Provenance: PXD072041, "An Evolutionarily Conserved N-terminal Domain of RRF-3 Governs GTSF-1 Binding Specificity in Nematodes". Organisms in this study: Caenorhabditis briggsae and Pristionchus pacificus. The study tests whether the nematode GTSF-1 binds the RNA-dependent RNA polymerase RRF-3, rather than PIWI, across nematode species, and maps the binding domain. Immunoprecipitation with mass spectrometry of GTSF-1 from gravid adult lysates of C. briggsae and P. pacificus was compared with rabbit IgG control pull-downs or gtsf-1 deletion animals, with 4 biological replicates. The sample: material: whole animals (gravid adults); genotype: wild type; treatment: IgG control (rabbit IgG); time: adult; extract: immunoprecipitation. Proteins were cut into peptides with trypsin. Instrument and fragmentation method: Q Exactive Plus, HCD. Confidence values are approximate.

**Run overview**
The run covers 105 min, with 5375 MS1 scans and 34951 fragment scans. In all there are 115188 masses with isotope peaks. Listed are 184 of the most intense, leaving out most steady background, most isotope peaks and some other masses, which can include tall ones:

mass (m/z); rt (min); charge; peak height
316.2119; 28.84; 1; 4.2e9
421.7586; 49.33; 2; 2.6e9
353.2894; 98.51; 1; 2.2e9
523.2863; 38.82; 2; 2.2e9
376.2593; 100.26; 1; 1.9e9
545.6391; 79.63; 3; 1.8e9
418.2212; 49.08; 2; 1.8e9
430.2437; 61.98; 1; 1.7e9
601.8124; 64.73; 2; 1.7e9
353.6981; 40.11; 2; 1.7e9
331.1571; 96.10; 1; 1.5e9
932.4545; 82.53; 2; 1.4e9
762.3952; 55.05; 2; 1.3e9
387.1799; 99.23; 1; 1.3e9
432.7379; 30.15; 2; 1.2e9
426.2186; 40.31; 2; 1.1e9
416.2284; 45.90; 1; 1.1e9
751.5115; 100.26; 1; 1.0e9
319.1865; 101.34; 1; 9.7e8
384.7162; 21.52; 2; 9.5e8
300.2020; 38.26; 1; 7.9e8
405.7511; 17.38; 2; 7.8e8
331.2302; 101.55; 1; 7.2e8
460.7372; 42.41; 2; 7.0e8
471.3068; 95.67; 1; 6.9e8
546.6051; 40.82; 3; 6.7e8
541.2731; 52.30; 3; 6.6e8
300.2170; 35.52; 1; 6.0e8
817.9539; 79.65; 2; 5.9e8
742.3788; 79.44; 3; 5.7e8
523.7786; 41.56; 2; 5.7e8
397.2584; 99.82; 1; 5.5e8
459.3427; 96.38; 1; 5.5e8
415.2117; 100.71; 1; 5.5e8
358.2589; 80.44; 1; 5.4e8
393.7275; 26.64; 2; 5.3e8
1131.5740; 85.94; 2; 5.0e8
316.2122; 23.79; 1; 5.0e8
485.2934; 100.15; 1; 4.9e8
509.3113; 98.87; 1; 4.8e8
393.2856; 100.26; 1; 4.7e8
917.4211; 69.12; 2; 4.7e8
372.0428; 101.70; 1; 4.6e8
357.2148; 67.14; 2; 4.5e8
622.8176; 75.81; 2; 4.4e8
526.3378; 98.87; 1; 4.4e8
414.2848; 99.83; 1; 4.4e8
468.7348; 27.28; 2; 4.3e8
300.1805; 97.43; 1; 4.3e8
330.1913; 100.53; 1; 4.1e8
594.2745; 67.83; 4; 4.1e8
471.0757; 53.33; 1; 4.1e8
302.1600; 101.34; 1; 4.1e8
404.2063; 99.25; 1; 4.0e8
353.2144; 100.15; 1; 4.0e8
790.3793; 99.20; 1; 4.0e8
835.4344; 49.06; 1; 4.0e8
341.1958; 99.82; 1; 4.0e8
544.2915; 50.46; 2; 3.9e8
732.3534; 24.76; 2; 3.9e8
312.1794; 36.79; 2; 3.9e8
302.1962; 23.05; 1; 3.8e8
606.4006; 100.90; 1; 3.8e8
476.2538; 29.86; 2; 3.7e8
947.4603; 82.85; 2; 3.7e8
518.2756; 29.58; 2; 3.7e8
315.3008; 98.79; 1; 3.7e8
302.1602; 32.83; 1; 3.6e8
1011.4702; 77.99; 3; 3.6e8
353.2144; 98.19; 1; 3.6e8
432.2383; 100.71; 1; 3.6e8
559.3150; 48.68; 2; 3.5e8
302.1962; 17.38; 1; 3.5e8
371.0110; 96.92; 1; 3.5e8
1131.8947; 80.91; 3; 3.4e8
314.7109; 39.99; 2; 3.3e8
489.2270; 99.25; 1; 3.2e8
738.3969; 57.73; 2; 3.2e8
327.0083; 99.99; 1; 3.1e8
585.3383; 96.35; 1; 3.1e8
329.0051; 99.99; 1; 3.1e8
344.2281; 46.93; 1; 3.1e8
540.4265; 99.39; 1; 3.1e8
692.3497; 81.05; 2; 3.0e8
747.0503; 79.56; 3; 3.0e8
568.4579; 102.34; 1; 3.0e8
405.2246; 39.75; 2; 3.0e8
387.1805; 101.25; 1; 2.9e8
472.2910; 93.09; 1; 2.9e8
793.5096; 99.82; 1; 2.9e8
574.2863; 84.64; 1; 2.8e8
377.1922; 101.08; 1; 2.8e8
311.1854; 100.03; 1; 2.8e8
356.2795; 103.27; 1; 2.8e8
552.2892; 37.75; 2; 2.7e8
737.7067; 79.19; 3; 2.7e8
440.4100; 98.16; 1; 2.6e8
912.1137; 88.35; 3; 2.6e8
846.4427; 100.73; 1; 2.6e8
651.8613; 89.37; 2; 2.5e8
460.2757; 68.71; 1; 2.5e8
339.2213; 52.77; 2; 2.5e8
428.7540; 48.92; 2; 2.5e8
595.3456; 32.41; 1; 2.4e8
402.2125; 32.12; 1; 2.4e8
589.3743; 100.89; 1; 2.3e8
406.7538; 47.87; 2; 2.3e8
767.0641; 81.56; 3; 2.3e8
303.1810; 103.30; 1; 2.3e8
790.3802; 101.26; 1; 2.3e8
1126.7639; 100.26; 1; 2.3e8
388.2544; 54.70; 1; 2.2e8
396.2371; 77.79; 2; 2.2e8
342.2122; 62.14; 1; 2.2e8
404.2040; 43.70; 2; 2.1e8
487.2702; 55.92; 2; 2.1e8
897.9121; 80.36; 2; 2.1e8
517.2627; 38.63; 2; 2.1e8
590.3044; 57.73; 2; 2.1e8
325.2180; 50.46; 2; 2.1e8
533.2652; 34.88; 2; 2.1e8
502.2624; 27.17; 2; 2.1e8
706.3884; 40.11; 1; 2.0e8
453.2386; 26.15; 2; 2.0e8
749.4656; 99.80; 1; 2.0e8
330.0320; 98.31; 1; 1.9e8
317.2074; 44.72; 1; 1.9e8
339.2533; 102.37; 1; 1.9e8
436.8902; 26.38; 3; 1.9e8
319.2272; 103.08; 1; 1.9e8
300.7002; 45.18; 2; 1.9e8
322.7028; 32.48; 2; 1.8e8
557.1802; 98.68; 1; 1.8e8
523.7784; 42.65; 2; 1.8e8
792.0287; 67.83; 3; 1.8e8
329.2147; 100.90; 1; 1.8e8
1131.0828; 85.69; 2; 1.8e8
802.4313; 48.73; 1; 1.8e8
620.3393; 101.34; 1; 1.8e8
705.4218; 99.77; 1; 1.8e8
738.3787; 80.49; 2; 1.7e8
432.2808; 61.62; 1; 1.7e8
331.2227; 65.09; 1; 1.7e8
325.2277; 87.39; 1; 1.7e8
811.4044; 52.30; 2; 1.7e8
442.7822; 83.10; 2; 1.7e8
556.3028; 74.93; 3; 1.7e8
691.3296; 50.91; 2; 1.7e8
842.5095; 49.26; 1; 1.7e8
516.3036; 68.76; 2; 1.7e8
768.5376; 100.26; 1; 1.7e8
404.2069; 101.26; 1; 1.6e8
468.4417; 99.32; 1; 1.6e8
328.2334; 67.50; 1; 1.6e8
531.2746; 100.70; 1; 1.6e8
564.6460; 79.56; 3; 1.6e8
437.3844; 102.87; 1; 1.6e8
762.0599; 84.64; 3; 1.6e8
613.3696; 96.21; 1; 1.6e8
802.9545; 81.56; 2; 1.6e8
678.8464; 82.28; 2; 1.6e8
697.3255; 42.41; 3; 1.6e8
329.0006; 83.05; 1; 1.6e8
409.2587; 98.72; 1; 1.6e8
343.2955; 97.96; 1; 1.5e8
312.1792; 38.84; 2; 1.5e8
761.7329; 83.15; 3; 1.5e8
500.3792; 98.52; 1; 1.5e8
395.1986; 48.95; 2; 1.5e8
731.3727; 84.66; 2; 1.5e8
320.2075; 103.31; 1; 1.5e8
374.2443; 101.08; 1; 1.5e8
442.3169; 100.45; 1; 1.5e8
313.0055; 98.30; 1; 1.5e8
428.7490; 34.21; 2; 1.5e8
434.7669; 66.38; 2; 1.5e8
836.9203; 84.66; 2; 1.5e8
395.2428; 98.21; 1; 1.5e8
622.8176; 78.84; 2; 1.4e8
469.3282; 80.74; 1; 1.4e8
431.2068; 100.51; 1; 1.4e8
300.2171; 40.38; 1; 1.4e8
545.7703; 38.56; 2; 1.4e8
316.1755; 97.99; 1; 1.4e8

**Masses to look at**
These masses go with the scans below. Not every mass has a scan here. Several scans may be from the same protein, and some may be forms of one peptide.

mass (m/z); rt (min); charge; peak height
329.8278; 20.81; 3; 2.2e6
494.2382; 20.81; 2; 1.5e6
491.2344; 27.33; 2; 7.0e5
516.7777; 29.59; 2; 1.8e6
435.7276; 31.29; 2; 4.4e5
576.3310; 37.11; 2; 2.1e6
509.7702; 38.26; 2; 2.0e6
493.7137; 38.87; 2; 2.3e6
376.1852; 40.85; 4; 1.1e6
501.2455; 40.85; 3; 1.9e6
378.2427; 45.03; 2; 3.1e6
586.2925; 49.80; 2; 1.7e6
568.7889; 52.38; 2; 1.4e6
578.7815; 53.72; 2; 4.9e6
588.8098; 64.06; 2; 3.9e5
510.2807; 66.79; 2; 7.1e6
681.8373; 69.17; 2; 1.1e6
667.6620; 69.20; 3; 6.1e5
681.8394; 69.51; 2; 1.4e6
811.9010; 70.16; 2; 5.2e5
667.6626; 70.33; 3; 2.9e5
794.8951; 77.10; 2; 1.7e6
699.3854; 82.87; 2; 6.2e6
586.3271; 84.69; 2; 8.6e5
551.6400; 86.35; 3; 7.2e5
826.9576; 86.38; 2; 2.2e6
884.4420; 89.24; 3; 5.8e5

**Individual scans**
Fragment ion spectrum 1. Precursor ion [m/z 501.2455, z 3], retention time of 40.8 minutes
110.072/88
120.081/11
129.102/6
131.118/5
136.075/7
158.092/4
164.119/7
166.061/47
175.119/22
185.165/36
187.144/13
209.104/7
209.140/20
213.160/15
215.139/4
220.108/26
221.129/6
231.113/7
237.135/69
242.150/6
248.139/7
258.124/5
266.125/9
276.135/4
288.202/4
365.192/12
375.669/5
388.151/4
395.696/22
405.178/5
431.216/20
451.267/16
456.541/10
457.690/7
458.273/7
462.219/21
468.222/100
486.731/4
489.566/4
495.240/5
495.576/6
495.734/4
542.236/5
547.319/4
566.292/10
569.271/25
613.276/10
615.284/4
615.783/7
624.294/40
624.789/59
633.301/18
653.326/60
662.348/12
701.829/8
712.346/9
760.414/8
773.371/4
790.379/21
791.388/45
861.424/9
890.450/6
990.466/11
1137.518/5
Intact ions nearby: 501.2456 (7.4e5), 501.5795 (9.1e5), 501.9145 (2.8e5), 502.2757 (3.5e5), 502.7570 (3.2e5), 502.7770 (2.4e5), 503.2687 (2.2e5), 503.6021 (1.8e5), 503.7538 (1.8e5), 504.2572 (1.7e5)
Peak identities: 110.072 H immonium, 120.081 F immonium, 136.075 Y immonium, 158.092 y1-NH3, 175.119 y1, 209.104 AH internal, 209.140 a2, 237.135 b2, 248.139 QF-CO internal, 266.125 HQ internal, 276.135 QF internal, 288.202 y2, 365.192 b3, 395.696 y6++, 405.178 QFE internal, 431.216 y7++, 451.267 y3, 468.222 y11+++, 486.731 y8-H2O++, 495.240 precursor-H2O+++, 495.576 precursor-NH3+++, 495.734 y8++, 542.236 HQFE internal, 566.292 y4, 569.271 y9++, 624.294 y10-H2O++, 624.789 y10-NH3++, 633.301 y10++, 653.326 y5, 701.829 y11++, 712.346 b6, 790.379 y6, 861.424 y7, 990.466 y8, 1137.518 y9
Best match: VHQFEAHSDYLR
Assignment confidence: 99%
Protein: Beta'-coat protein (WBGene00103197, A0A2A6BEG8, Pristionchus pacificus)

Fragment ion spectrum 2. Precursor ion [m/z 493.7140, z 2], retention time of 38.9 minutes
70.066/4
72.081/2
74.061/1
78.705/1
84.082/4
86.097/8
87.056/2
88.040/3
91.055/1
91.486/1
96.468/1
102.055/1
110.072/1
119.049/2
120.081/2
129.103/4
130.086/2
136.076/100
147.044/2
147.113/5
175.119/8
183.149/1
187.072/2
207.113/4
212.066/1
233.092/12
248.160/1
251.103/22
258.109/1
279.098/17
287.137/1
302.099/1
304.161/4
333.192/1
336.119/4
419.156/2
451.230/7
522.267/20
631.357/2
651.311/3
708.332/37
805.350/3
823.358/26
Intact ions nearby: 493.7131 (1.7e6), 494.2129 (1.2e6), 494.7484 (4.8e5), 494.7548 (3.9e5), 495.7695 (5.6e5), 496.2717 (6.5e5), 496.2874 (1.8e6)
Peak identities: 88.040 D immonium, 102.055 E immonium, 120.081 F immonium, 136.076 Y immonium, 175.119 y1, 187.072 GE internal, 251.103 a2, 258.109 GEA internal, 279.098 b2, 287.137 y2-NH3, 302.099 DGE internal, 304.161 y2, 336.119 b3, 451.230 y3, 522.267 y4, 651.311 y5, 708.332 y6, 805.350 y7-H2O, 823.358 y7
Best match: YDGEAFER
Assignment confidence: 99%
Protein: Beta'-coat protein (WBGene00103197, A0A2A6BEG8, Pristionchus pacificus)

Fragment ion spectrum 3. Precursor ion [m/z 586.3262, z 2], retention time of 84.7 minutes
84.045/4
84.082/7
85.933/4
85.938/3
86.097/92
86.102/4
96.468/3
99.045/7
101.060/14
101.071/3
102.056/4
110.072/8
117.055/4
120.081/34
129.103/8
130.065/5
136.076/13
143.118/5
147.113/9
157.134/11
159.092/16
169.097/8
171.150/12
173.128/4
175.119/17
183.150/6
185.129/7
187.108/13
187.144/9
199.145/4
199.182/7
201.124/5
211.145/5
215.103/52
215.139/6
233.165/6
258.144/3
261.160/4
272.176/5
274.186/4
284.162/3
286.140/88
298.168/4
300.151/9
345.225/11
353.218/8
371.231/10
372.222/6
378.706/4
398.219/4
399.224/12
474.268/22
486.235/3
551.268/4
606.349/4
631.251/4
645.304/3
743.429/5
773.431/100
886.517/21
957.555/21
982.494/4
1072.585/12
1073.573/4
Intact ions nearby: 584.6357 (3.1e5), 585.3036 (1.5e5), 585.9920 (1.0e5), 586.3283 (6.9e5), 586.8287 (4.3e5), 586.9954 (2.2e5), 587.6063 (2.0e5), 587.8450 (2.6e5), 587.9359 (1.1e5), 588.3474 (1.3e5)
Peak identities: 84.045 E-H2O immonium, 86.097 L/I immonium, 102.056 E immonium, 157.134 AL-CO internal, 159.092 W immonium, 175.119 y1, 185.129 AL internal, 187.108 a2, 215.103 b2, 258.144 a3, 274.186 y2, 286.140 b3, 345.225 y3, 371.231 a4, 378.706 y6-NH3++, 399.224 b4, 474.268 y4, 486.235 DALW internal, 773.431 y6, 886.517 y7, 957.555 y8, 1072.585 y9
Best match: VDALWLEAVR
Assignment confidence: 99%
Protein: Pre-mRNA-processing factor 6 (WBGene00116825, A0A454XZA2, Pristionchus pacificus)

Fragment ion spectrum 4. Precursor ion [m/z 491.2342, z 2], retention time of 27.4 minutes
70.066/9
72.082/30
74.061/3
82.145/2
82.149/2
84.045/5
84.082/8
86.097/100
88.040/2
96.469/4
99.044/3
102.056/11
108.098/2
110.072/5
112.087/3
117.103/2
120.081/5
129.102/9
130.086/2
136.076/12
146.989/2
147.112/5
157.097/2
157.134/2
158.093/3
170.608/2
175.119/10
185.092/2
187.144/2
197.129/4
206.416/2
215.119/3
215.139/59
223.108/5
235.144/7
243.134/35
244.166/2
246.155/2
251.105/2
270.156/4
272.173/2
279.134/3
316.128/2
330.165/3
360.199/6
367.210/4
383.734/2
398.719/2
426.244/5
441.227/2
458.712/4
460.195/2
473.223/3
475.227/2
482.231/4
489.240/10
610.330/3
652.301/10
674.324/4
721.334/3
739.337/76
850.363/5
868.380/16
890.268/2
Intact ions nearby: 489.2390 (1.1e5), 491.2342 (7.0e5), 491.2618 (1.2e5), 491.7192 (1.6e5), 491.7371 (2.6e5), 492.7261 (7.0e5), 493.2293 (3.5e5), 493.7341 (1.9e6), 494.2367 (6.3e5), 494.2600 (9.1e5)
Peak identities: 84.045 E-H2O immonium, 86.097 L/I immonium, 102.056 E immonium, 112.087 R-NH3 immonium, 136.076 Y immonium, 158.093 y1-NH3, 175.119 y1, 215.139 a2, 243.134 b2, 246.155 y2, 330.165 b3, 360.199 y3, 482.231 precursor-H2O++, 489.240 y4, 652.301 y5, 739.337 y6, 850.363 y7-H2O, 868.380 y7
Best match: LESYENAR
Assignment confidence: 99%
Protein: Pre-mRNA-processing factor 6 (WBGene00116825, A0A454XZA2, Pristionchus pacificus)

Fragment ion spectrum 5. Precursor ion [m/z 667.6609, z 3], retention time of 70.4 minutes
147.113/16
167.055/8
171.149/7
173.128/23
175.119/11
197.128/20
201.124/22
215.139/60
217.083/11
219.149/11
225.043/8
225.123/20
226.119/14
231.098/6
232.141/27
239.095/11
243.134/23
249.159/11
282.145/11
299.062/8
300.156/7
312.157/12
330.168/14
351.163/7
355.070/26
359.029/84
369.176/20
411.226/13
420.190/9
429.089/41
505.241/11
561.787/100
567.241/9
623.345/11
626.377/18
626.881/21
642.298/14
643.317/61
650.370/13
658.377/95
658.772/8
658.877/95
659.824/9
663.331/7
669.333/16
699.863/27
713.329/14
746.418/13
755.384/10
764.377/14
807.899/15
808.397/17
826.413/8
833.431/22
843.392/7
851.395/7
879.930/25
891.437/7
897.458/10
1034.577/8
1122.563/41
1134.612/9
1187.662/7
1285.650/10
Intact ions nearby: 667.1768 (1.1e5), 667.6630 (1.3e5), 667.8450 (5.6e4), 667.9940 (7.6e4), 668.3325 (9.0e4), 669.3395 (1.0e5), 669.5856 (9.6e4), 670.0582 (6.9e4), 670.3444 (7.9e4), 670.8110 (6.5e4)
Peak identities: 175.119 y1, 215.139 a2, 217.083 SE internal, 225.123 b2-H2O, 226.119 PQ internal, 232.141 y2, 243.134 b2, 282.145 b3-H2O, 300.156 b3, 312.157 SEI-H2O internal, 330.168 SEI internal, 369.176 b4-H2O, 505.241 y5, 561.787 y11++, 642.298 y6, 643.317 y12++, 699.863 y13++, 713.329 y7, 755.384 y14-H2O++, 764.377 y14++, 807.899 y15++, 808.397 y8-H2O, 826.413 y8, 879.930 y17++, 897.458 y9, 1122.563 y11, 1285.650 y12
Best match: ELGSSEIYPQALAHSAN[Deamidated]GR
Assignment confidence: 95%
Protein: Beta'-coat protein (WBGene00103197, A0A2A6BEG8, Pristionchus pacificus)

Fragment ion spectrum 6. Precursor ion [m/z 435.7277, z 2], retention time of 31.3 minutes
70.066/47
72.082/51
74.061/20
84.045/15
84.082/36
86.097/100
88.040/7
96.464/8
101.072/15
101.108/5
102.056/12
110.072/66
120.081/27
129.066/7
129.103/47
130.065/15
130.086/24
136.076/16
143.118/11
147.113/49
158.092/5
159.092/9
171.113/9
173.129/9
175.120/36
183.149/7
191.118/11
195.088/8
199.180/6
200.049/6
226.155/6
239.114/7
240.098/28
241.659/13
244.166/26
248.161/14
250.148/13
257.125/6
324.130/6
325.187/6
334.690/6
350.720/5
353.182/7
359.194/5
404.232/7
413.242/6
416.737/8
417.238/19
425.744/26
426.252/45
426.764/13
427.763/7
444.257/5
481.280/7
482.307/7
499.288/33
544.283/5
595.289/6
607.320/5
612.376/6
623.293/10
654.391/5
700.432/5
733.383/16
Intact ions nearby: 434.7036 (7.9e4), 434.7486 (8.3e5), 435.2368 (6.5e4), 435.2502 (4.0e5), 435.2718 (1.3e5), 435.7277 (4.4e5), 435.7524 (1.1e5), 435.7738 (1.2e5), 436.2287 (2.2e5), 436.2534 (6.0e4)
Peak identities: 74.061 T immonium, 84.045 E-H2O immonium, 84.082 K-NH3 immonium, 86.097 L/I immonium, 101.108 K immonium, 102.056 E immonium, 110.072 H immonium, 129.103 y1-H2O, 130.086 y1-NH3, 147.113 y1, 159.092 W immonium, 195.088 b2, 248.161 y2, 324.130 b3, 623.293 b5, 733.383 y6
Best match: HGELWTK
Assignment confidence: 95%
Protein: Pre-mRNA-processing factor 6 (WBGene00116825, A0A454XZA2, Pristionchus pacificus)

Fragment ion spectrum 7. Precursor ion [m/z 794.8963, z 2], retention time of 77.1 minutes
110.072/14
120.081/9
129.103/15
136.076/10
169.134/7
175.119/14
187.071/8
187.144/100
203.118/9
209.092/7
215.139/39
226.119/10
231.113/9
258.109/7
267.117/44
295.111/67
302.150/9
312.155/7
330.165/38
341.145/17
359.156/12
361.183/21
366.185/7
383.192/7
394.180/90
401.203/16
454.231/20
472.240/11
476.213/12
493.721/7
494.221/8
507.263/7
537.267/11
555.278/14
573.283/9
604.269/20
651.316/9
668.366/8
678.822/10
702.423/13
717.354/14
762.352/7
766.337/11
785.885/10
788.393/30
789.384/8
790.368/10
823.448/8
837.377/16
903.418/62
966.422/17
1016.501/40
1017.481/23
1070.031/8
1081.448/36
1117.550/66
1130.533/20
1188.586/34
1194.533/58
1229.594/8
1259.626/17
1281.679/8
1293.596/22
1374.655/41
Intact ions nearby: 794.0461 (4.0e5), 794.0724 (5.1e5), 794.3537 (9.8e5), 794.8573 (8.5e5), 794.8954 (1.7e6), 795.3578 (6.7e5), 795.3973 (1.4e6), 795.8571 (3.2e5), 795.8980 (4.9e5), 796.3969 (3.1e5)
Peak identities: 175.119 y1, 187.071 DA internal, 187.144 a2, 215.139 b2, 258.109 DAA internal, 312.155 b3-H2O, 330.165 b3, 359.156 DAAT internal, 361.183 y3, 383.192 b4-H2O, 401.203 b4, 454.231 b5-H2O, 472.240 b5, 476.213 y4, 555.278 b6-H2O, 573.283 b6, 604.269 y5, 668.366 b7-H2O, 678.822 y13-H2O++, 717.354 y6, 785.885 precursor-H2O++, 788.393 y7, 903.418 y8, 1016.501 y9, 1117.550 y10, 1188.586 y11, 1259.626 y12, 1374.655 y13
Best match: TIDAATLDALQDGER
Assignment confidence: 99%
Protein: Beta'-coat protein (WBGene00103197, A0A2A6BEG8, Pristionchus pacificus)
Further peaks fit a co-eluting peptide: M[Oxidation]FVLDEADEM[Oxidation]LSR [z=2] - 295.111 b2, 394.180 b3, 507.263 b4, 651.316 y5, 766.337 y6, 837.377 y7, 966.422 y8, 1081.448 y9, 1194.533 y10, 1293.596 y11

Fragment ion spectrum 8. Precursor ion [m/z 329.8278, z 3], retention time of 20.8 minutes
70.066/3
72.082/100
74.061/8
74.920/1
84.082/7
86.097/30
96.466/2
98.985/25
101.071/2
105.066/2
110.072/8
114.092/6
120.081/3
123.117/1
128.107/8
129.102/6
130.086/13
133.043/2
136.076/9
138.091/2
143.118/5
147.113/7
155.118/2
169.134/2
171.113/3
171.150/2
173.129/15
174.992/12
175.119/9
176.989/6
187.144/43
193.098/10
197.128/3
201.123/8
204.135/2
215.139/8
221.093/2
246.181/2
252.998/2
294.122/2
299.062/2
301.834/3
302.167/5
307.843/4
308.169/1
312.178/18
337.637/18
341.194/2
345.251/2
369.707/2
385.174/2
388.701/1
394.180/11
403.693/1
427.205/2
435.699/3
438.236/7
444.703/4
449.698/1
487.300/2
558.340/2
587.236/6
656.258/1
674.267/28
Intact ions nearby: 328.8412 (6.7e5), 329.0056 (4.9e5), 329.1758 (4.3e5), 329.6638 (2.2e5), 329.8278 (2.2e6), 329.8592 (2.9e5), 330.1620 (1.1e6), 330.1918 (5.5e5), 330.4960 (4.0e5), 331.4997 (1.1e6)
Peak identities: 72.082 V immonium, 74.061 T immonium, 86.097 L/I immonium, 110.072 H immonium, 133.043 C(cam) immonium, 173.129 a2, 175.119 y1, 187.144 TL-CO internal, 197.128 TL-H2O internal, 201.123 b2, 215.139 TL internal, 294.122 y4++, 312.178 y2, 337.637 y5++, 385.174 y6-H2O++, 394.180 y6++, 427.205 y3, 435.699 y7-H2O++, 444.703 y7++, 587.236 y4, 656.258 y5-H2O, 674.267 y5
Best match: VTLSC[Carbamidomethyl]DHR
Assignment confidence: 99%
Protein: Acetyltransferase component of pyruvate dehydrogenase complex (dlat-1, A8WY22, Caenorhabditis briggsae)

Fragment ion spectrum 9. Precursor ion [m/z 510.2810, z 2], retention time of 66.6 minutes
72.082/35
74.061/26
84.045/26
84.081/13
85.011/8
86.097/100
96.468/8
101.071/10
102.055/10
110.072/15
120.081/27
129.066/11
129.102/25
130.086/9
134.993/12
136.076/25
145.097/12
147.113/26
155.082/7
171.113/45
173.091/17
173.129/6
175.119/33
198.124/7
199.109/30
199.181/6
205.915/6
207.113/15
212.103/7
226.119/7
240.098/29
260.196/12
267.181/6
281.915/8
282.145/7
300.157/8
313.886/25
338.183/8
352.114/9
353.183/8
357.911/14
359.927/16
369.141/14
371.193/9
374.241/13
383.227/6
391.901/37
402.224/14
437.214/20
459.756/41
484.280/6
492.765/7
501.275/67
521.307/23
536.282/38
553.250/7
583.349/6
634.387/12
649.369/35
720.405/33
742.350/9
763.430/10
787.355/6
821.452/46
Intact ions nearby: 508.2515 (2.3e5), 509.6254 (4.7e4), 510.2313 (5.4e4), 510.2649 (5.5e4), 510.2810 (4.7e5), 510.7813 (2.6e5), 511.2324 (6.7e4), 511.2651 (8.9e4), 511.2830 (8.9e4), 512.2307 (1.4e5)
Peak identities: 72.082 V immonium, 74.061 a1, 86.097 L/I immonium, 120.081 F immonium, 145.097 TA-CO internal, 155.082 TA-H2O internal, 171.113 a2, 173.091 TA internal, 175.119 y1, 199.109 b2, 282.145 b3-H2O, 300.157 b3, 353.183 b4-H2O, 371.193 b4, 383.227 PTAL internal, 402.224 y7-H2O++, 437.214 y3, 459.756 y8++, 484.280 b5, 501.275 precursor-H2O++, 536.282 y4, 583.349 b6, 649.369 y5, 720.405 y6, 821.452 y7
Best match: TPTALVFDR
Assignment confidence: 99%
Protein: tRNA (guanine-N(7)-)-methyltransferase non-catalytic subunit (WBGene00092004, A0A2A6BQ45, Pristionchus pacificus)

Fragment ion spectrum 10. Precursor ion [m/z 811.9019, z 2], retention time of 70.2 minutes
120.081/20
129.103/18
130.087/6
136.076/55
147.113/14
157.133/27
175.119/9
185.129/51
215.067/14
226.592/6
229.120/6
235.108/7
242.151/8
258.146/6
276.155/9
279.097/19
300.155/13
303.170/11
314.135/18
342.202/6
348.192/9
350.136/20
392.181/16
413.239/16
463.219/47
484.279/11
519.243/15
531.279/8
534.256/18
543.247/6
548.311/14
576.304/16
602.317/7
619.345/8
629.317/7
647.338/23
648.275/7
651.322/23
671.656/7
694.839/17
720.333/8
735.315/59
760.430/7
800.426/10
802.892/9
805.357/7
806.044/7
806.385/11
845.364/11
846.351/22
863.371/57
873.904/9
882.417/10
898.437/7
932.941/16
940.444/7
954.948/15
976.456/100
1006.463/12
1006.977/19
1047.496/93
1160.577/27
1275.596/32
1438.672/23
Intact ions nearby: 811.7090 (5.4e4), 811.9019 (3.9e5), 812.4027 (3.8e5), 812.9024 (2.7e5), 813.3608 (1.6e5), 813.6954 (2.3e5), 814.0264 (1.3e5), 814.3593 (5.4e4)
Peak identities: 129.103 y1-H2O, 130.087 y1-NH3, 136.076 Y immonium, 147.113 y1, 157.133 a2, 185.129 b2, 229.120 DL internal, 235.108 AY internal, 242.151 LQ internal, 258.146 y2-H2O, 276.155 y2, 279.097 YD internal, 300.155 DLA internal, 348.192 b3, 350.136 AYD internal, 392.181 YDL internal, 413.239 DLAL internal, 463.219 b4, 519.243 y4, 548.311 a5, 576.304 b5, 619.345 a6, 647.338 b6, 648.275 y5, 735.315 y6, 760.430 b7, 802.892 precursor-H2O++, 845.364 y7-H2O, 846.351 y7-NH3, 863.371 y7, 976.456 y8, 1047.496 y9, 1160.577 y10, 1275.596 y11, 1438.672 y12
Best match: LAYDLALQSENEEK
Assignment confidence: 99%
Protein: Beta'-coat protein (WBGene00103197, A0A2A6BEG8, Pristionchus pacificus)

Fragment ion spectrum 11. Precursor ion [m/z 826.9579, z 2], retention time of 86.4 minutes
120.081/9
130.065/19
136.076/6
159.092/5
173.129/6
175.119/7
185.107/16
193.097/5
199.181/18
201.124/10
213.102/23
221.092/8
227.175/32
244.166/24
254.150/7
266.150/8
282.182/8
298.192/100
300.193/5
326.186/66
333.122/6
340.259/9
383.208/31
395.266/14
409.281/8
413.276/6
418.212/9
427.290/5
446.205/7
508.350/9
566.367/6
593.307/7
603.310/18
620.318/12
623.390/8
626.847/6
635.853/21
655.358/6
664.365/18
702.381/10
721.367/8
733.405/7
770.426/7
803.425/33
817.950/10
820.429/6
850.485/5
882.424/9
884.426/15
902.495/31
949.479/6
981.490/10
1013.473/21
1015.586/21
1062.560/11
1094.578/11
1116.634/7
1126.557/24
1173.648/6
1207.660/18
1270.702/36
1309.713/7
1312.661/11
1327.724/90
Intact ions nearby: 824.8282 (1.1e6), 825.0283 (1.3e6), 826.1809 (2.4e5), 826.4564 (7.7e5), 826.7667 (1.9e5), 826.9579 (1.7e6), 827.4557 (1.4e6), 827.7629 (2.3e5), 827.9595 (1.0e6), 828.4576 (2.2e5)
Peak identities: 136.076 Y immonium, 175.119 y1, 199.181 a2, 227.175 b2, 340.259 b3, 409.281 b4-H2O, 427.290 b4, 508.350 b5-H2O, 593.307 y5, 721.367 y6, 817.950 precursor-NH3++, 820.429 y7-CH4SO, 884.426 y7, 949.479 y8-CH4SO, 1013.473 y8, 1062.560 y9-CH4SO, 1126.557 y9, 1312.661 y11
Best match: LLLSVLEYQTAVM[Oxidation]R isolated at M+1
Assignment confidence: 98%
Protein: Beta'-coat protein (WBGene00103197, A0A2A6BEG8, Pristionchus pacificus)

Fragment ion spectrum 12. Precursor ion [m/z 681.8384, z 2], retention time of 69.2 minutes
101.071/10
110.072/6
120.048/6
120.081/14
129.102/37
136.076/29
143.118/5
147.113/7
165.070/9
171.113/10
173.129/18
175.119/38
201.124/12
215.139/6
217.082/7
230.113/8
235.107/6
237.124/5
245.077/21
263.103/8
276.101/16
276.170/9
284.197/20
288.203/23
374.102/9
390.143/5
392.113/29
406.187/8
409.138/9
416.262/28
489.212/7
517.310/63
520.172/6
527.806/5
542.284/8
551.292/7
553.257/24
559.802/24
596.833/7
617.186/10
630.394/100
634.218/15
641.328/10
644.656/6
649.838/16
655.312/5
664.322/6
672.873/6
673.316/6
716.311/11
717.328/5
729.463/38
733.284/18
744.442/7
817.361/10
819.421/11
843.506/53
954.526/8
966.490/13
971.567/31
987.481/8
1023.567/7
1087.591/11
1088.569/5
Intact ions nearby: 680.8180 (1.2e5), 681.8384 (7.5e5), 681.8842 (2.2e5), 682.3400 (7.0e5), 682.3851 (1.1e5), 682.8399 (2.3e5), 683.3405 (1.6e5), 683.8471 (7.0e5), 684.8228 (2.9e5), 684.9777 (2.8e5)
Peak identities: 101.071 Q immonium, 175.119 y1, 215.139 LT internal, 217.082 a2, 230.113 TQ internal, 245.077 b2, 276.101 M[Oxidation]Q internal, 288.203 y2, 374.102 b3-H2O, 390.143 M[Oxidation]QN internal, 392.113 b3, 416.262 y3, 489.212 M[Oxidation]QNV internal, 517.310 y4, 520.172 b4, 527.806 y9-CH4SO++, 551.292 y9-NH3++, 559.802 y9++, 617.186 b5-NH3, 630.394 y5, 634.218 b5, 649.838 precursor-CH4SO++, 729.463 y6, 733.284 b6, 843.506 y7, 971.567 y8
Best match: DEM[Oxidation]QNVLTQLR
Assignment confidence: 99%
Protein: 60S ribosomal protein L36 (rpl36, A1BQ79, Pristionchus pacificus)

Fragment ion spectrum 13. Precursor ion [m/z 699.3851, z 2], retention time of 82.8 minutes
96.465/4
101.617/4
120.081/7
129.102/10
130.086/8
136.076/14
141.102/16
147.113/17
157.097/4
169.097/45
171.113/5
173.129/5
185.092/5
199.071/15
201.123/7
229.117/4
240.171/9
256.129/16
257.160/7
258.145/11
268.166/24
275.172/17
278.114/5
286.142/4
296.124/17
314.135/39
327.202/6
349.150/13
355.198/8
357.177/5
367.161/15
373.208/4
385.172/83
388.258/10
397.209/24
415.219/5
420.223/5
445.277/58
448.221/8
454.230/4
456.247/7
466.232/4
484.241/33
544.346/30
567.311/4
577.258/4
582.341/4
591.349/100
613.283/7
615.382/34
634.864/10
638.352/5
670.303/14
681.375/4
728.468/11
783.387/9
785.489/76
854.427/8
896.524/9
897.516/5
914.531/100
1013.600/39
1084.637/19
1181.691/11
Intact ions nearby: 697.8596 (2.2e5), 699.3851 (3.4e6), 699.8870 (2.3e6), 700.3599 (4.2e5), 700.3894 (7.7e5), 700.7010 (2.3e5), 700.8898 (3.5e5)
Peak identities: 129.102 y1-H2O, 130.086 y1-NH3, 141.102 PA-CO internal, 147.113 y1, 157.097 VG internal, 169.097 PA internal, 171.113 AV internal, 185.092 SP internal, 199.071 b2-H2O, 201.123 VE-CO internal, 229.117 VE internal, 256.129 SPA internal, 257.160 y2-H2O, 258.145 y2-NH3, 268.166 PAV internal, 275.172 y2, 286.142 a3, 296.124 b3-H2O, 314.135 b3, 355.198 SPAV internal, 357.177 a4, 367.161 b4-H2O, 385.172 b4, 388.258 y3, 397.209 PAVE internal, 445.277 y4, 454.230 PAVEG internal, 456.247 a5, 466.232 b5-H2O, 484.241 b5, 544.346 y5, 567.311 PAVEGL internal, 582.341 y12-H2O++, 591.349 y12++, 613.283 b6, 615.382 y6, 634.864 y13++, 670.303 b7, 728.468 y7, 783.387 b8, 785.489 y8, 854.427 b9, 896.524 y9-H2O, 914.531 y9, 1013.600 y10, 1084.637 y11, 1181.691 y12
Best match: [Acetyl]-SSPAVEGLAVGLQK
Assignment confidence: 99%
Protein: 60S ribosomal protein L36 (rpl36, A1BQ79, Pristionchus pacificus)

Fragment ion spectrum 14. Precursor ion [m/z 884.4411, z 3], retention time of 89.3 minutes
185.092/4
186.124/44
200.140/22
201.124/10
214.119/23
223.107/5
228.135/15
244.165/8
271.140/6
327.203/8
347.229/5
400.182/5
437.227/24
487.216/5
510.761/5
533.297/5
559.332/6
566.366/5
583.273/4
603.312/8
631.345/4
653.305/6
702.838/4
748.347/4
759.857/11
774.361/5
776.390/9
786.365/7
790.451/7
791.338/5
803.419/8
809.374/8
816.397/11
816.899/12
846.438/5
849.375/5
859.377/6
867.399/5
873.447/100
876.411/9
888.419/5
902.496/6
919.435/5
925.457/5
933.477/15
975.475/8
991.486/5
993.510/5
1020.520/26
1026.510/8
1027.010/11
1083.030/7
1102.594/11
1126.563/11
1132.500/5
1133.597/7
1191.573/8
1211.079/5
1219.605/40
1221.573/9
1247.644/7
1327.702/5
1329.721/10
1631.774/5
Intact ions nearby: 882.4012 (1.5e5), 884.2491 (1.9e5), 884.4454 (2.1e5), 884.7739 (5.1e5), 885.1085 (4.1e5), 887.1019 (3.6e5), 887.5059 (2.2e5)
Peak identities: 186.124 a2, 200.140 NL-CO internal, 201.124 SL internal, 214.119 b2, 228.135 NL internal, 271.140 b3, 327.203 PTK internal, 347.229 y3, 400.182 b4, 437.227 y8++, 487.216 b5, 510.761 y9++, 533.297 y5, 583.273 b6-NH3, 702.838 b13++, 759.857 b14++, 776.390 y7, 786.365 b8, 816.397 b15++, 816.899 b15++ M+1, 873.447 y8, 933.477 y16++, 1020.520 y9, 1026.510 y18++, 1027.010 y18++ M+1, 1126.563 y20++, 1133.597 y10, 1211.079 y22-NH3++, 1219.605 y22++, 1247.644 y11, 1631.774 b15
Best match: NVGESLADPTKYENLFPGWADSLK
Assignment confidence: 99%
Protein: Beta'-coat protein (WBGene00103197, A0A2A6BEG8, Pristionchus pacificus)

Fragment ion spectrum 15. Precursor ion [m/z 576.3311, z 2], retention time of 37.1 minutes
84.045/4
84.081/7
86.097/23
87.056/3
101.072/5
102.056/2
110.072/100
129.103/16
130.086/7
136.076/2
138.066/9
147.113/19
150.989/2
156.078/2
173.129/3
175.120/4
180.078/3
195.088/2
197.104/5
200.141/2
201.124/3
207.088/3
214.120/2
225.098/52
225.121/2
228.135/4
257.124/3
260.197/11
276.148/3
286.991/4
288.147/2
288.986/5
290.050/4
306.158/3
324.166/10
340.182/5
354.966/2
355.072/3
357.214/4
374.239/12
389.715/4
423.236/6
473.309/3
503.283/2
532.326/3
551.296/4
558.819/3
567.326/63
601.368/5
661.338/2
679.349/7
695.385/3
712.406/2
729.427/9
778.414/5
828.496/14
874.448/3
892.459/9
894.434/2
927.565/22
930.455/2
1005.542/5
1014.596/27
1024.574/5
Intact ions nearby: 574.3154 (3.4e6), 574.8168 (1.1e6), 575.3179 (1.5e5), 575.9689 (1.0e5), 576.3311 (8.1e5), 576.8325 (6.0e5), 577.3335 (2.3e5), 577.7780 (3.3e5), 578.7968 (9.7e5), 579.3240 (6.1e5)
Peak identities: 84.045 Q-NH3 immonium, 84.081 K-NH3 immonium, 86.097 L/I immonium, 87.056 N immonium, 101.072 Q immonium, 110.072 H immonium, 129.103 y1-H2O, 130.086 y1-NH3, 147.113 y1, 197.104 a2, 200.141 VQ-CO internal, 207.088 b2-H2O, 214.120 VN internal, 225.098 b2, 228.135 VQ internal, 257.124 QQ internal, 260.197 y2, 276.148 b5++, 306.158 b3-H2O, 324.166 b3, 340.182 b6++, 357.214 y3-NH3, 374.239 y3, 389.715 b7++, 423.236 b4, 473.309 y4, 503.283 b9++, 551.296 b5, 567.326 precursor-H2O++, 601.368 y5, 661.338 b6-H2O, 679.349 b6, 712.406 y6-NH3, 729.427 y6, 778.414 b7, 828.496 y7, 874.448 b8-H2O, 892.459 b8, 927.565 y8, 1005.542 b9, 1014.596 y9
Best match: HSVVQQVNLK
Assignment confidence: 99%
Protein: Beta'-coat protein (WBGene00103197, A0A2A6BEG8, Pristionchus pacificus)

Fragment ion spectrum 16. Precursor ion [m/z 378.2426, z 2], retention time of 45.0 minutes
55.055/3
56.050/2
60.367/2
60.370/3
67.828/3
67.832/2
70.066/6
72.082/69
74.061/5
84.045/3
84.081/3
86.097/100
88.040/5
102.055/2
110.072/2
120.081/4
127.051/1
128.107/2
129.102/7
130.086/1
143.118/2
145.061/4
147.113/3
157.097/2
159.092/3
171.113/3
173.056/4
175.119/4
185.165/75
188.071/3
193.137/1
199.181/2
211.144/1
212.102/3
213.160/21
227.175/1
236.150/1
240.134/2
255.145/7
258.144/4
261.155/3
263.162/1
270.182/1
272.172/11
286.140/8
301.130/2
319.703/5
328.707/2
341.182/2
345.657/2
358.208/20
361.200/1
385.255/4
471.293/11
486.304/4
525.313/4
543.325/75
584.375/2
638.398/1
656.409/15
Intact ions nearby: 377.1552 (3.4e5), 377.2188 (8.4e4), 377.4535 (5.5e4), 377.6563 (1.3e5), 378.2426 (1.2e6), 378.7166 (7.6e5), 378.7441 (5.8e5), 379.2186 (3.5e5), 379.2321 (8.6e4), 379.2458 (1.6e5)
Peak identities: 70.066 P immonium, 72.082 V immonium, 74.061 T immonium, 86.097 L/I immonium, 143.118 LG-CO internal, 171.113 LG internal, 175.119 y1, 185.165 a2, 211.144 IP internal, 213.160 b2, 255.145 y2-NH3, 263.162 y5-H2O++, 270.182 b3, 272.172 y2, 319.703 y6-H2O++, 328.707 y6++, 385.255 y3, 486.304 y4, 525.313 y5-H2O, 543.325 y5, 638.398 y6-H2O, 656.409 y6
Best match: VLGTIPR
Assignment confidence: 99%
Protein: Beta'-coat protein (WBGene00103197, A0A2A6BEG8, Pristionchus pacificus)

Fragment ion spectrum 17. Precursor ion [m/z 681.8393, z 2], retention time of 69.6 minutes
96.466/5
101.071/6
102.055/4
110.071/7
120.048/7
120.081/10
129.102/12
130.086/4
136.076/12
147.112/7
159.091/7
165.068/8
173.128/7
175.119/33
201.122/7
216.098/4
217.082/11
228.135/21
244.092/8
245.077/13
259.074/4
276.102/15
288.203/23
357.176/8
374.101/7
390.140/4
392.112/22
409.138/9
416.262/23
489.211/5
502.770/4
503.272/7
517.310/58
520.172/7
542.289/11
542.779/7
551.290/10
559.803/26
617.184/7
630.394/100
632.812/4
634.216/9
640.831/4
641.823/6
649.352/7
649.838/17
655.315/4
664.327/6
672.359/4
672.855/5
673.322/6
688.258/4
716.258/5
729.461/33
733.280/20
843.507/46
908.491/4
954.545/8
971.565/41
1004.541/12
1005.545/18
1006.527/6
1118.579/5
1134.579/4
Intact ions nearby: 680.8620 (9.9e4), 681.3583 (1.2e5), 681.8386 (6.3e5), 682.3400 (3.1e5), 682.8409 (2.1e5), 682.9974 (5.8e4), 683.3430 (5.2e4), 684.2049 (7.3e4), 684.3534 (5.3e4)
Same precursor as scan 12 and at about the same time. Recurring here: that scan's y2, y3, y4, y5, y6, y7, y8 and y9++.
Peak identities: 101.071 Q immonium, 102.055 E immonium, 175.119 y1, 217.082 a2, 245.077 b2, 276.102 M[Oxidation]Q internal, 288.203 y2, 374.101 b3-H2O, 392.112 b3, 416.262 y3, 489.211 M[Oxidation]QNV internal, 517.310 y4, 520.172 b4, 551.290 y9-NH3++, 559.803 y9++, 617.184 b5-NH3, 630.394 y5, 634.216 b5, 649.838 precursor-CH4SO++, 673.322 precursor-NH3++, 716.258 b6-NH3, 729.461 y6, 733.280 b6, 843.507 y7, 954.545 y8-NH3, 971.565 y8
Best match: DEM[Oxidation]QNVLTQLR
Assignment confidence: 99%
Protein: 60S ribosomal protein L36 (rpl36, A1BQ79, Pristionchus pacificus)

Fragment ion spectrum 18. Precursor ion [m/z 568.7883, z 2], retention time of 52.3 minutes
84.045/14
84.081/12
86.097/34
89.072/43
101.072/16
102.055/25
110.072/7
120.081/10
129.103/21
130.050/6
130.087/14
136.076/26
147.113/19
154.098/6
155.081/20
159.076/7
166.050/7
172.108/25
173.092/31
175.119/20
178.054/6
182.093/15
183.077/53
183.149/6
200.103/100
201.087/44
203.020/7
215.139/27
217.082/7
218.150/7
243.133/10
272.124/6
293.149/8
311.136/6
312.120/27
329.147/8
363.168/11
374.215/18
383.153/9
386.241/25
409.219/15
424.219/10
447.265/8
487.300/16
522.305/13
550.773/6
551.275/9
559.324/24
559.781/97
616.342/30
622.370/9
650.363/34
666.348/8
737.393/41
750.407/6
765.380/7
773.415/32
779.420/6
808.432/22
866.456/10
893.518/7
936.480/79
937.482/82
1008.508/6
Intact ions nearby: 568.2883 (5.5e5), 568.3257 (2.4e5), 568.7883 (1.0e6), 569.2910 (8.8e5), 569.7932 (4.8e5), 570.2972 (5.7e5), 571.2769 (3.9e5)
Peak identities: 84.045 E-H2O immonium, 86.097 L/I immonium, 101.072 a1, 102.055 E immonium, 120.081 F immonium, 159.076 AS internal, 172.108 a2, 173.092 AE-CO internal, 175.119 y1, 182.093 b2-H2O, 183.077 b2-NH3, 200.103 b2, 201.087 AE internal, 272.124 AEA internal, 311.136 b3-H2O, 312.120 b3-NH3, 329.147 b3, 383.153 b4-NH3, 409.219 y3, 522.305 y4, 559.781 precursor-H2O++, 650.363 y6, 737.393 y7, 808.432 y8, 937.482 y9, 1008.508 y10
Best match: QAEASGALSFR
Assignment confidence: 99%
Protein: Beta'-coat protein (WBGene00103197, A0A2A6BEG8, Pristionchus pacificus)

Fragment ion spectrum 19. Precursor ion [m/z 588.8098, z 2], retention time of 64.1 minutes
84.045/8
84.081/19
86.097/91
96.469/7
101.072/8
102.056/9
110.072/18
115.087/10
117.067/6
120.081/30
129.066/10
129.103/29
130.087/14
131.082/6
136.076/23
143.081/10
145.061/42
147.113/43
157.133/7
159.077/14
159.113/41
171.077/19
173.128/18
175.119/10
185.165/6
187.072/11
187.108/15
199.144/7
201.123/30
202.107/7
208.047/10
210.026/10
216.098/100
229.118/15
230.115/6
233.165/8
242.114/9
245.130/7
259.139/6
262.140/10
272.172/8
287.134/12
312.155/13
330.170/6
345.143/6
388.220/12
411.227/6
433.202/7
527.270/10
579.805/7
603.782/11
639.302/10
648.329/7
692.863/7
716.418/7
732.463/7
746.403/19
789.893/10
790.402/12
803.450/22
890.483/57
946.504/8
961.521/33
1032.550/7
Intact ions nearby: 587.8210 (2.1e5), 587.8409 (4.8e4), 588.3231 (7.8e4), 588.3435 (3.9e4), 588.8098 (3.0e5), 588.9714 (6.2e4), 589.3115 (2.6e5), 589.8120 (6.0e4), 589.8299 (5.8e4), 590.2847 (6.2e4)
Peak identities: 84.081 K-NH3 immonium, 86.097 L/I immonium, 101.072 GA-CO internal, 115.087 AA-CO internal, 117.067 a2, 129.066 GA internal, 129.103 y1-H2O, 130.087 y1-NH3, 131.082 AS-CO internal, 143.081 AA internal, 145.061 b2, 147.113 y1, 159.077 AS internal, 201.123 DL-CO internal, 216.098 b3, 229.118 DL internal, 230.115 AAS internal, 259.139 a4, 287.134 b4, 579.805 precursor-H2O++, 716.418 y6, 803.450 y7, 890.483 y8, 961.521 y9, 1032.550 y10
Best match: SGAASSDLDLIK
Assignment confidence: 99%
Protein: Pre-mRNA-processing factor 6 (WBGene00116825, A0A454XZA2, Pristionchus pacificus)

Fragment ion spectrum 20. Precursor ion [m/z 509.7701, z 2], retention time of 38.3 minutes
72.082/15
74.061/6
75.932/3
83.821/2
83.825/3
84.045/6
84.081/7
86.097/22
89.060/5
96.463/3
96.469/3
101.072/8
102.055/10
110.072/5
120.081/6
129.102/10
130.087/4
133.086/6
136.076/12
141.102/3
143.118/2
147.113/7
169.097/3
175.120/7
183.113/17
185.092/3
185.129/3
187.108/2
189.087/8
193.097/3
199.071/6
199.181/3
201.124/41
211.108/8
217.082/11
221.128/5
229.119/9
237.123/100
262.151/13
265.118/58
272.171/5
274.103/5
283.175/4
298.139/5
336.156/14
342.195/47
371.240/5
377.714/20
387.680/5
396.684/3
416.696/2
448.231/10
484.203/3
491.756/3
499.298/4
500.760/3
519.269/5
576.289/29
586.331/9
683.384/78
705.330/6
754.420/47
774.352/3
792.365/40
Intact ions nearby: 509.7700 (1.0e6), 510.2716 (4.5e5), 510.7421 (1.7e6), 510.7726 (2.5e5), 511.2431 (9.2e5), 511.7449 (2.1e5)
Peak identities: 72.082 V immonium, 74.061 a1, 84.045 Q-NH3 immonium, 101.072 Q immonium, 136.076 Y immonium, 141.102 AP-CO internal, 169.097 AP internal, 175.120 y1, 185.092 PS internal, 237.123 a2, 265.118 b2, 272.171 y2, 336.156 b3, 342.195 y6++, 371.240 y3, 377.714 y7++, 499.298 y4, 500.760 precursor-H2O++, 586.331 y5, 683.384 y6, 754.420 y7
Best match: TYAPSQVPR
Assignment confidence: 99%
Protein: Beta'-coat protein (WBGene00103197, A0A2A6BEG8, Pristionchus pacificus)
Further peaks fit a co-eluting peptide: EVSEGAWSR [z=2] - 229.119 b2, 262.151 y2, 448.231 y3, 519.269 y4, 576.289 y5, 705.330 y6, 792.365 y7

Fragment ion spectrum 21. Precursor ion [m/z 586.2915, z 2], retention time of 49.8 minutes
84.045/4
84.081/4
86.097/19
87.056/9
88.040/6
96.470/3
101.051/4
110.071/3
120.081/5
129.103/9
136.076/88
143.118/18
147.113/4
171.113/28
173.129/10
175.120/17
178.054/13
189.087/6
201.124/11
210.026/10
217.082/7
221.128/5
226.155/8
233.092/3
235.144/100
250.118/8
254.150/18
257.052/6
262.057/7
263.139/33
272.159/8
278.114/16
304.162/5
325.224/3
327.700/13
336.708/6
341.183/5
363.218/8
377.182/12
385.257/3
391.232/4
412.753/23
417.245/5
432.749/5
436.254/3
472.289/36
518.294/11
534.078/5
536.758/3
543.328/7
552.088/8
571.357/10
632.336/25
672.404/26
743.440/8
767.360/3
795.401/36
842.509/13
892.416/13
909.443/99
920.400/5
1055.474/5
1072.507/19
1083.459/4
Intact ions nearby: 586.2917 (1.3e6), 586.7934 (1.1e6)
Peak identities: 84.045 E-H2O immonium, 86.097 L/I immonium, 87.056 N immonium, 136.076 Y immonium, 175.120 y1, 235.144 a2, 250.118 YN-CO internal, 263.139 b2, 278.114 YN internal, 304.162 y2, 377.182 b3, 417.245 y3, 518.294 y4, 536.758 y8++, 632.336 y5, 795.401 y6, 892.416 y7-NH3, 909.443 y7, 1055.474 y8-NH3, 1072.507 y8
Best match: VYNYNTLER
Assignment confidence: 99%
Protein: Beta'-coat protein (WBGene00103197, A0A2A6BEG8, Pristionchus pacificus)

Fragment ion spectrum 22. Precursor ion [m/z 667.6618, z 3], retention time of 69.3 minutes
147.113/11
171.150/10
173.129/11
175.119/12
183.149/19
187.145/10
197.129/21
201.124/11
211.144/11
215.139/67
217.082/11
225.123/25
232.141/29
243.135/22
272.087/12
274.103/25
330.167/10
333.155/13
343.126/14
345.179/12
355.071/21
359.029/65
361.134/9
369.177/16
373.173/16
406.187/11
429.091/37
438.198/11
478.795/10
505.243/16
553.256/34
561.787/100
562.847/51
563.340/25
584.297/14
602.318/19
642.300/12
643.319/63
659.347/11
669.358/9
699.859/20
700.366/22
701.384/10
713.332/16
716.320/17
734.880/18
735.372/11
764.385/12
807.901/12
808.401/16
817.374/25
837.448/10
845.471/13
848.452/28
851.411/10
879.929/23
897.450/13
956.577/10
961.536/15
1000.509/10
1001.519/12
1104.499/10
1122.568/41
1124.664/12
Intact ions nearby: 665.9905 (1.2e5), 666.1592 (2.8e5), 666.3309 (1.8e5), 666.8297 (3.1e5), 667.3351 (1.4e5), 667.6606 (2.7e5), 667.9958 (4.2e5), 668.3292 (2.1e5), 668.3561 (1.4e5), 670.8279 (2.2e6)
The same precursor as scan 5. Shared peaks include scan 5's y9, y11, y11++, y12++, y13++, y14++, y15++ and y17++.
Peak identities: 175.119 y1, 215.139 a2, 217.082 SE internal, 225.123 b2-H2O, 232.141 y2, 243.135 b2, 274.103 SAN[Deamidated] internal, 330.167 SEI internal, 345.179 LGSS internal, 361.134 GSSE internal, 369.177 b4-H2O, 505.243 y5, 561.787 y11++, 642.300 y6, 643.319 y12++, 699.859 y13++, 700.366 y13++ M+1, 713.332 y7, 764.385 y14++, 807.901 y15++, 808.401 y8-H2O, 851.411 y16++, 879.929 y17++, 897.450 y9, 1122.568 y11
Best match: ELGSSEIYPQALAHSAN[Deamidated]GR
Assignment confidence: 95%
Protein: Beta'-coat protein (WBGene00103197, A0A2A6BEG8, Pristionchus pacificus)

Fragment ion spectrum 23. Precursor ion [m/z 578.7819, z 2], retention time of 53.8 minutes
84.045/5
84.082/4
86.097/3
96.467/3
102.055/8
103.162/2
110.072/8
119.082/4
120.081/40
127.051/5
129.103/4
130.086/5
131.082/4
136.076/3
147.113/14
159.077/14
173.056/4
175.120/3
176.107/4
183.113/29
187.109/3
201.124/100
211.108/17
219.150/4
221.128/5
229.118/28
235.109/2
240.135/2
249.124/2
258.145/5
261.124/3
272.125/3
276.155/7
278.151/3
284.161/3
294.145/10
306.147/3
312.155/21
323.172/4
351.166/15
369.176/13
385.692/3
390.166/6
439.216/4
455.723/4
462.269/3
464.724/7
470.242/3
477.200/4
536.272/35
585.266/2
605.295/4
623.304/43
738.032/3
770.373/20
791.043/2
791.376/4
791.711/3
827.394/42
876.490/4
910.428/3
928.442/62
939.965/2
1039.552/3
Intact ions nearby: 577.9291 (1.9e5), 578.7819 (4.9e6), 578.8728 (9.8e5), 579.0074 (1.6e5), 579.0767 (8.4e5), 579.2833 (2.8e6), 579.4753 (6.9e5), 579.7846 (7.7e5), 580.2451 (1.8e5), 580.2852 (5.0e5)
Peak identities: 84.045 E-H2O immonium, 84.082 K-NH3 immonium, 102.055 a1, 120.081 F immonium, 129.103 y1-H2O, 130.086 y1-NH3, 131.082 TG-CO internal, 136.076 Y immonium, 147.113 y1, 159.077 TG internal, 201.124 a2, 211.108 b2-H2O, 229.118 b2, 235.109 FS internal, 258.145 y2-H2O, 261.124 PY internal, 276.155 y2, 306.147 TGF internal, 312.155 y5++, 369.176 b4-H2O, 385.692 y6++, 390.166 PYE internal, 439.216 y3, 455.723 y8-H2O++, 464.724 y8++, 477.200 SPYE internal, 536.272 y4, 605.295 y5-H2O, 623.304 y5, 770.373 y6, 827.394 y7, 910.428 y8-H2O, 928.442 y8
Best match: EVTGFSPYEK
Assignment confidence: 99%
Protein: 60S ribosomal protein L36 (rpl36, A1BQ79, Pristionchus pacificus)

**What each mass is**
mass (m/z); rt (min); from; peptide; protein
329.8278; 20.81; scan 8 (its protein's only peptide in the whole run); VTLSC[Carbamidomethyl]DHR; dlat-1 (rests on one peptide)
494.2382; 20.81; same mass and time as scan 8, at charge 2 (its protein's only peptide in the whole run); VTLSC[Carbamidomethyl]DHR; dlat-1 (rests on one peptide)
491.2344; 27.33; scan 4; LESYENAR; Pre-mRNA-processing factor 6 (A0A454XZA2)
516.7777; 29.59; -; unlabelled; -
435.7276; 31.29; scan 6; HGELWTK; Pre-mRNA-processing factor 6 (A0A454XZA2)
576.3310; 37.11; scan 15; HSVVQQVNLK; Beta'-coat protein (A0A2A6BEG8)
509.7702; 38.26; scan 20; TYAPSQVPR; Beta'-coat protein (A0A2A6BEG8)
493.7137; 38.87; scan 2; YDGEAFER; Beta'-coat protein (A0A2A6BEG8)
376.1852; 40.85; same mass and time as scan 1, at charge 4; VHQFEAHSDYLR; Beta'-coat protein (A0A2A6BEG8)
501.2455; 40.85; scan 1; VHQFEAHSDYLR; Beta'-coat protein (A0A2A6BEG8)
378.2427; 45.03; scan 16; VLGTIPR; Beta'-coat protein (A0A2A6BEG8)
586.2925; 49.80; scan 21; VYNYNTLER; Beta'-coat protein (A0A2A6BEG8)
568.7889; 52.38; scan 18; QAEASGALSFR; Beta'-coat protein (A0A2A6BEG8)
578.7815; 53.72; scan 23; EVTGFSPYEK; rpl36
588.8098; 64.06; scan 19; SGAASSDLDLIK; Pre-mRNA-processing factor 6 (A0A454XZA2)
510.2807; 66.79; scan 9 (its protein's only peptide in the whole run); TPTALVFDR; tRNA (guanine-N(7)-)-methyltransferase non-catalytic subunit (A0A2A6BQ45) (rests on one peptide)
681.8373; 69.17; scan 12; DEM[Oxidation]QNVLTQLR; rpl36
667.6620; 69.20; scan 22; ELGSSEIYPQALAHSAN[Deamidated]GR; Beta'-coat protein (A0A2A6BEG8)
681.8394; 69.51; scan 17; DEM[Oxidation]QNVLTQLR; rpl36
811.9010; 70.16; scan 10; LAYDLALQSENEEK; Beta'-coat protein (A0A2A6BEG8)
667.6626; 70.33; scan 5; ELGSSEIYPQALAHSAN[Deamidated]GR; Beta'-coat protein (A0A2A6BEG8)
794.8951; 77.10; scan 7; TIDAATLDALQDGER; Beta'-coat protein (A0A2A6BEG8)
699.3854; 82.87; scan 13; [Acetyl]-SSPAVEGLAVGLQK; rpl36
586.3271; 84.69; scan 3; VDALWLEAVR; Pre-mRNA-processing factor 6 (A0A454XZA2)
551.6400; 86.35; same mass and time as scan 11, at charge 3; LLLSVLEYQTAVM[Oxidation]R isolated at M+1; Beta'-coat protein (A0A2A6BEG8)
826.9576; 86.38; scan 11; LLLSVLEYQTAVM[Oxidation]R isolated at M+1; Beta'-coat protein (A0A2A6BEG8)
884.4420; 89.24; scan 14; NVGESLADPTKYENLFPGWADSLK; Beta'-coat protein (A0A2A6BEG8)

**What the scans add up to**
- Scans 1, 2, 5, 7, 10, 11, 14, 15, 16, 18, 20, 21 and 22: 12 peptides of Beta'-coat protein (WBGene00103197, A0A2A6BEG8, Pristionchus pacificus). These scans cover residues 83-103, 306-330, 337-355, 480-487, 574-587, 596-602, 643-656, 708-716, 735-758 and 791-801 of its 1043 residues.
- Scans 3, 4, 6 and 19: 4 peptides of Pre-mRNA-processing factor 6 (WBGene00116825, A0A454XZA2, Pristionchus pacificus). These scans cover residues 239-250, 451-458, 784-793 and 916-922 of its 949 residues.
- Scans 12, 13, 17 and 23: 3 peptides of 60S ribosomal protein L36 (rpl36, A1BQ79, Pristionchus pacificus). These scans cover residues 2-15, 49-58 and 91-101 of its 106 residues.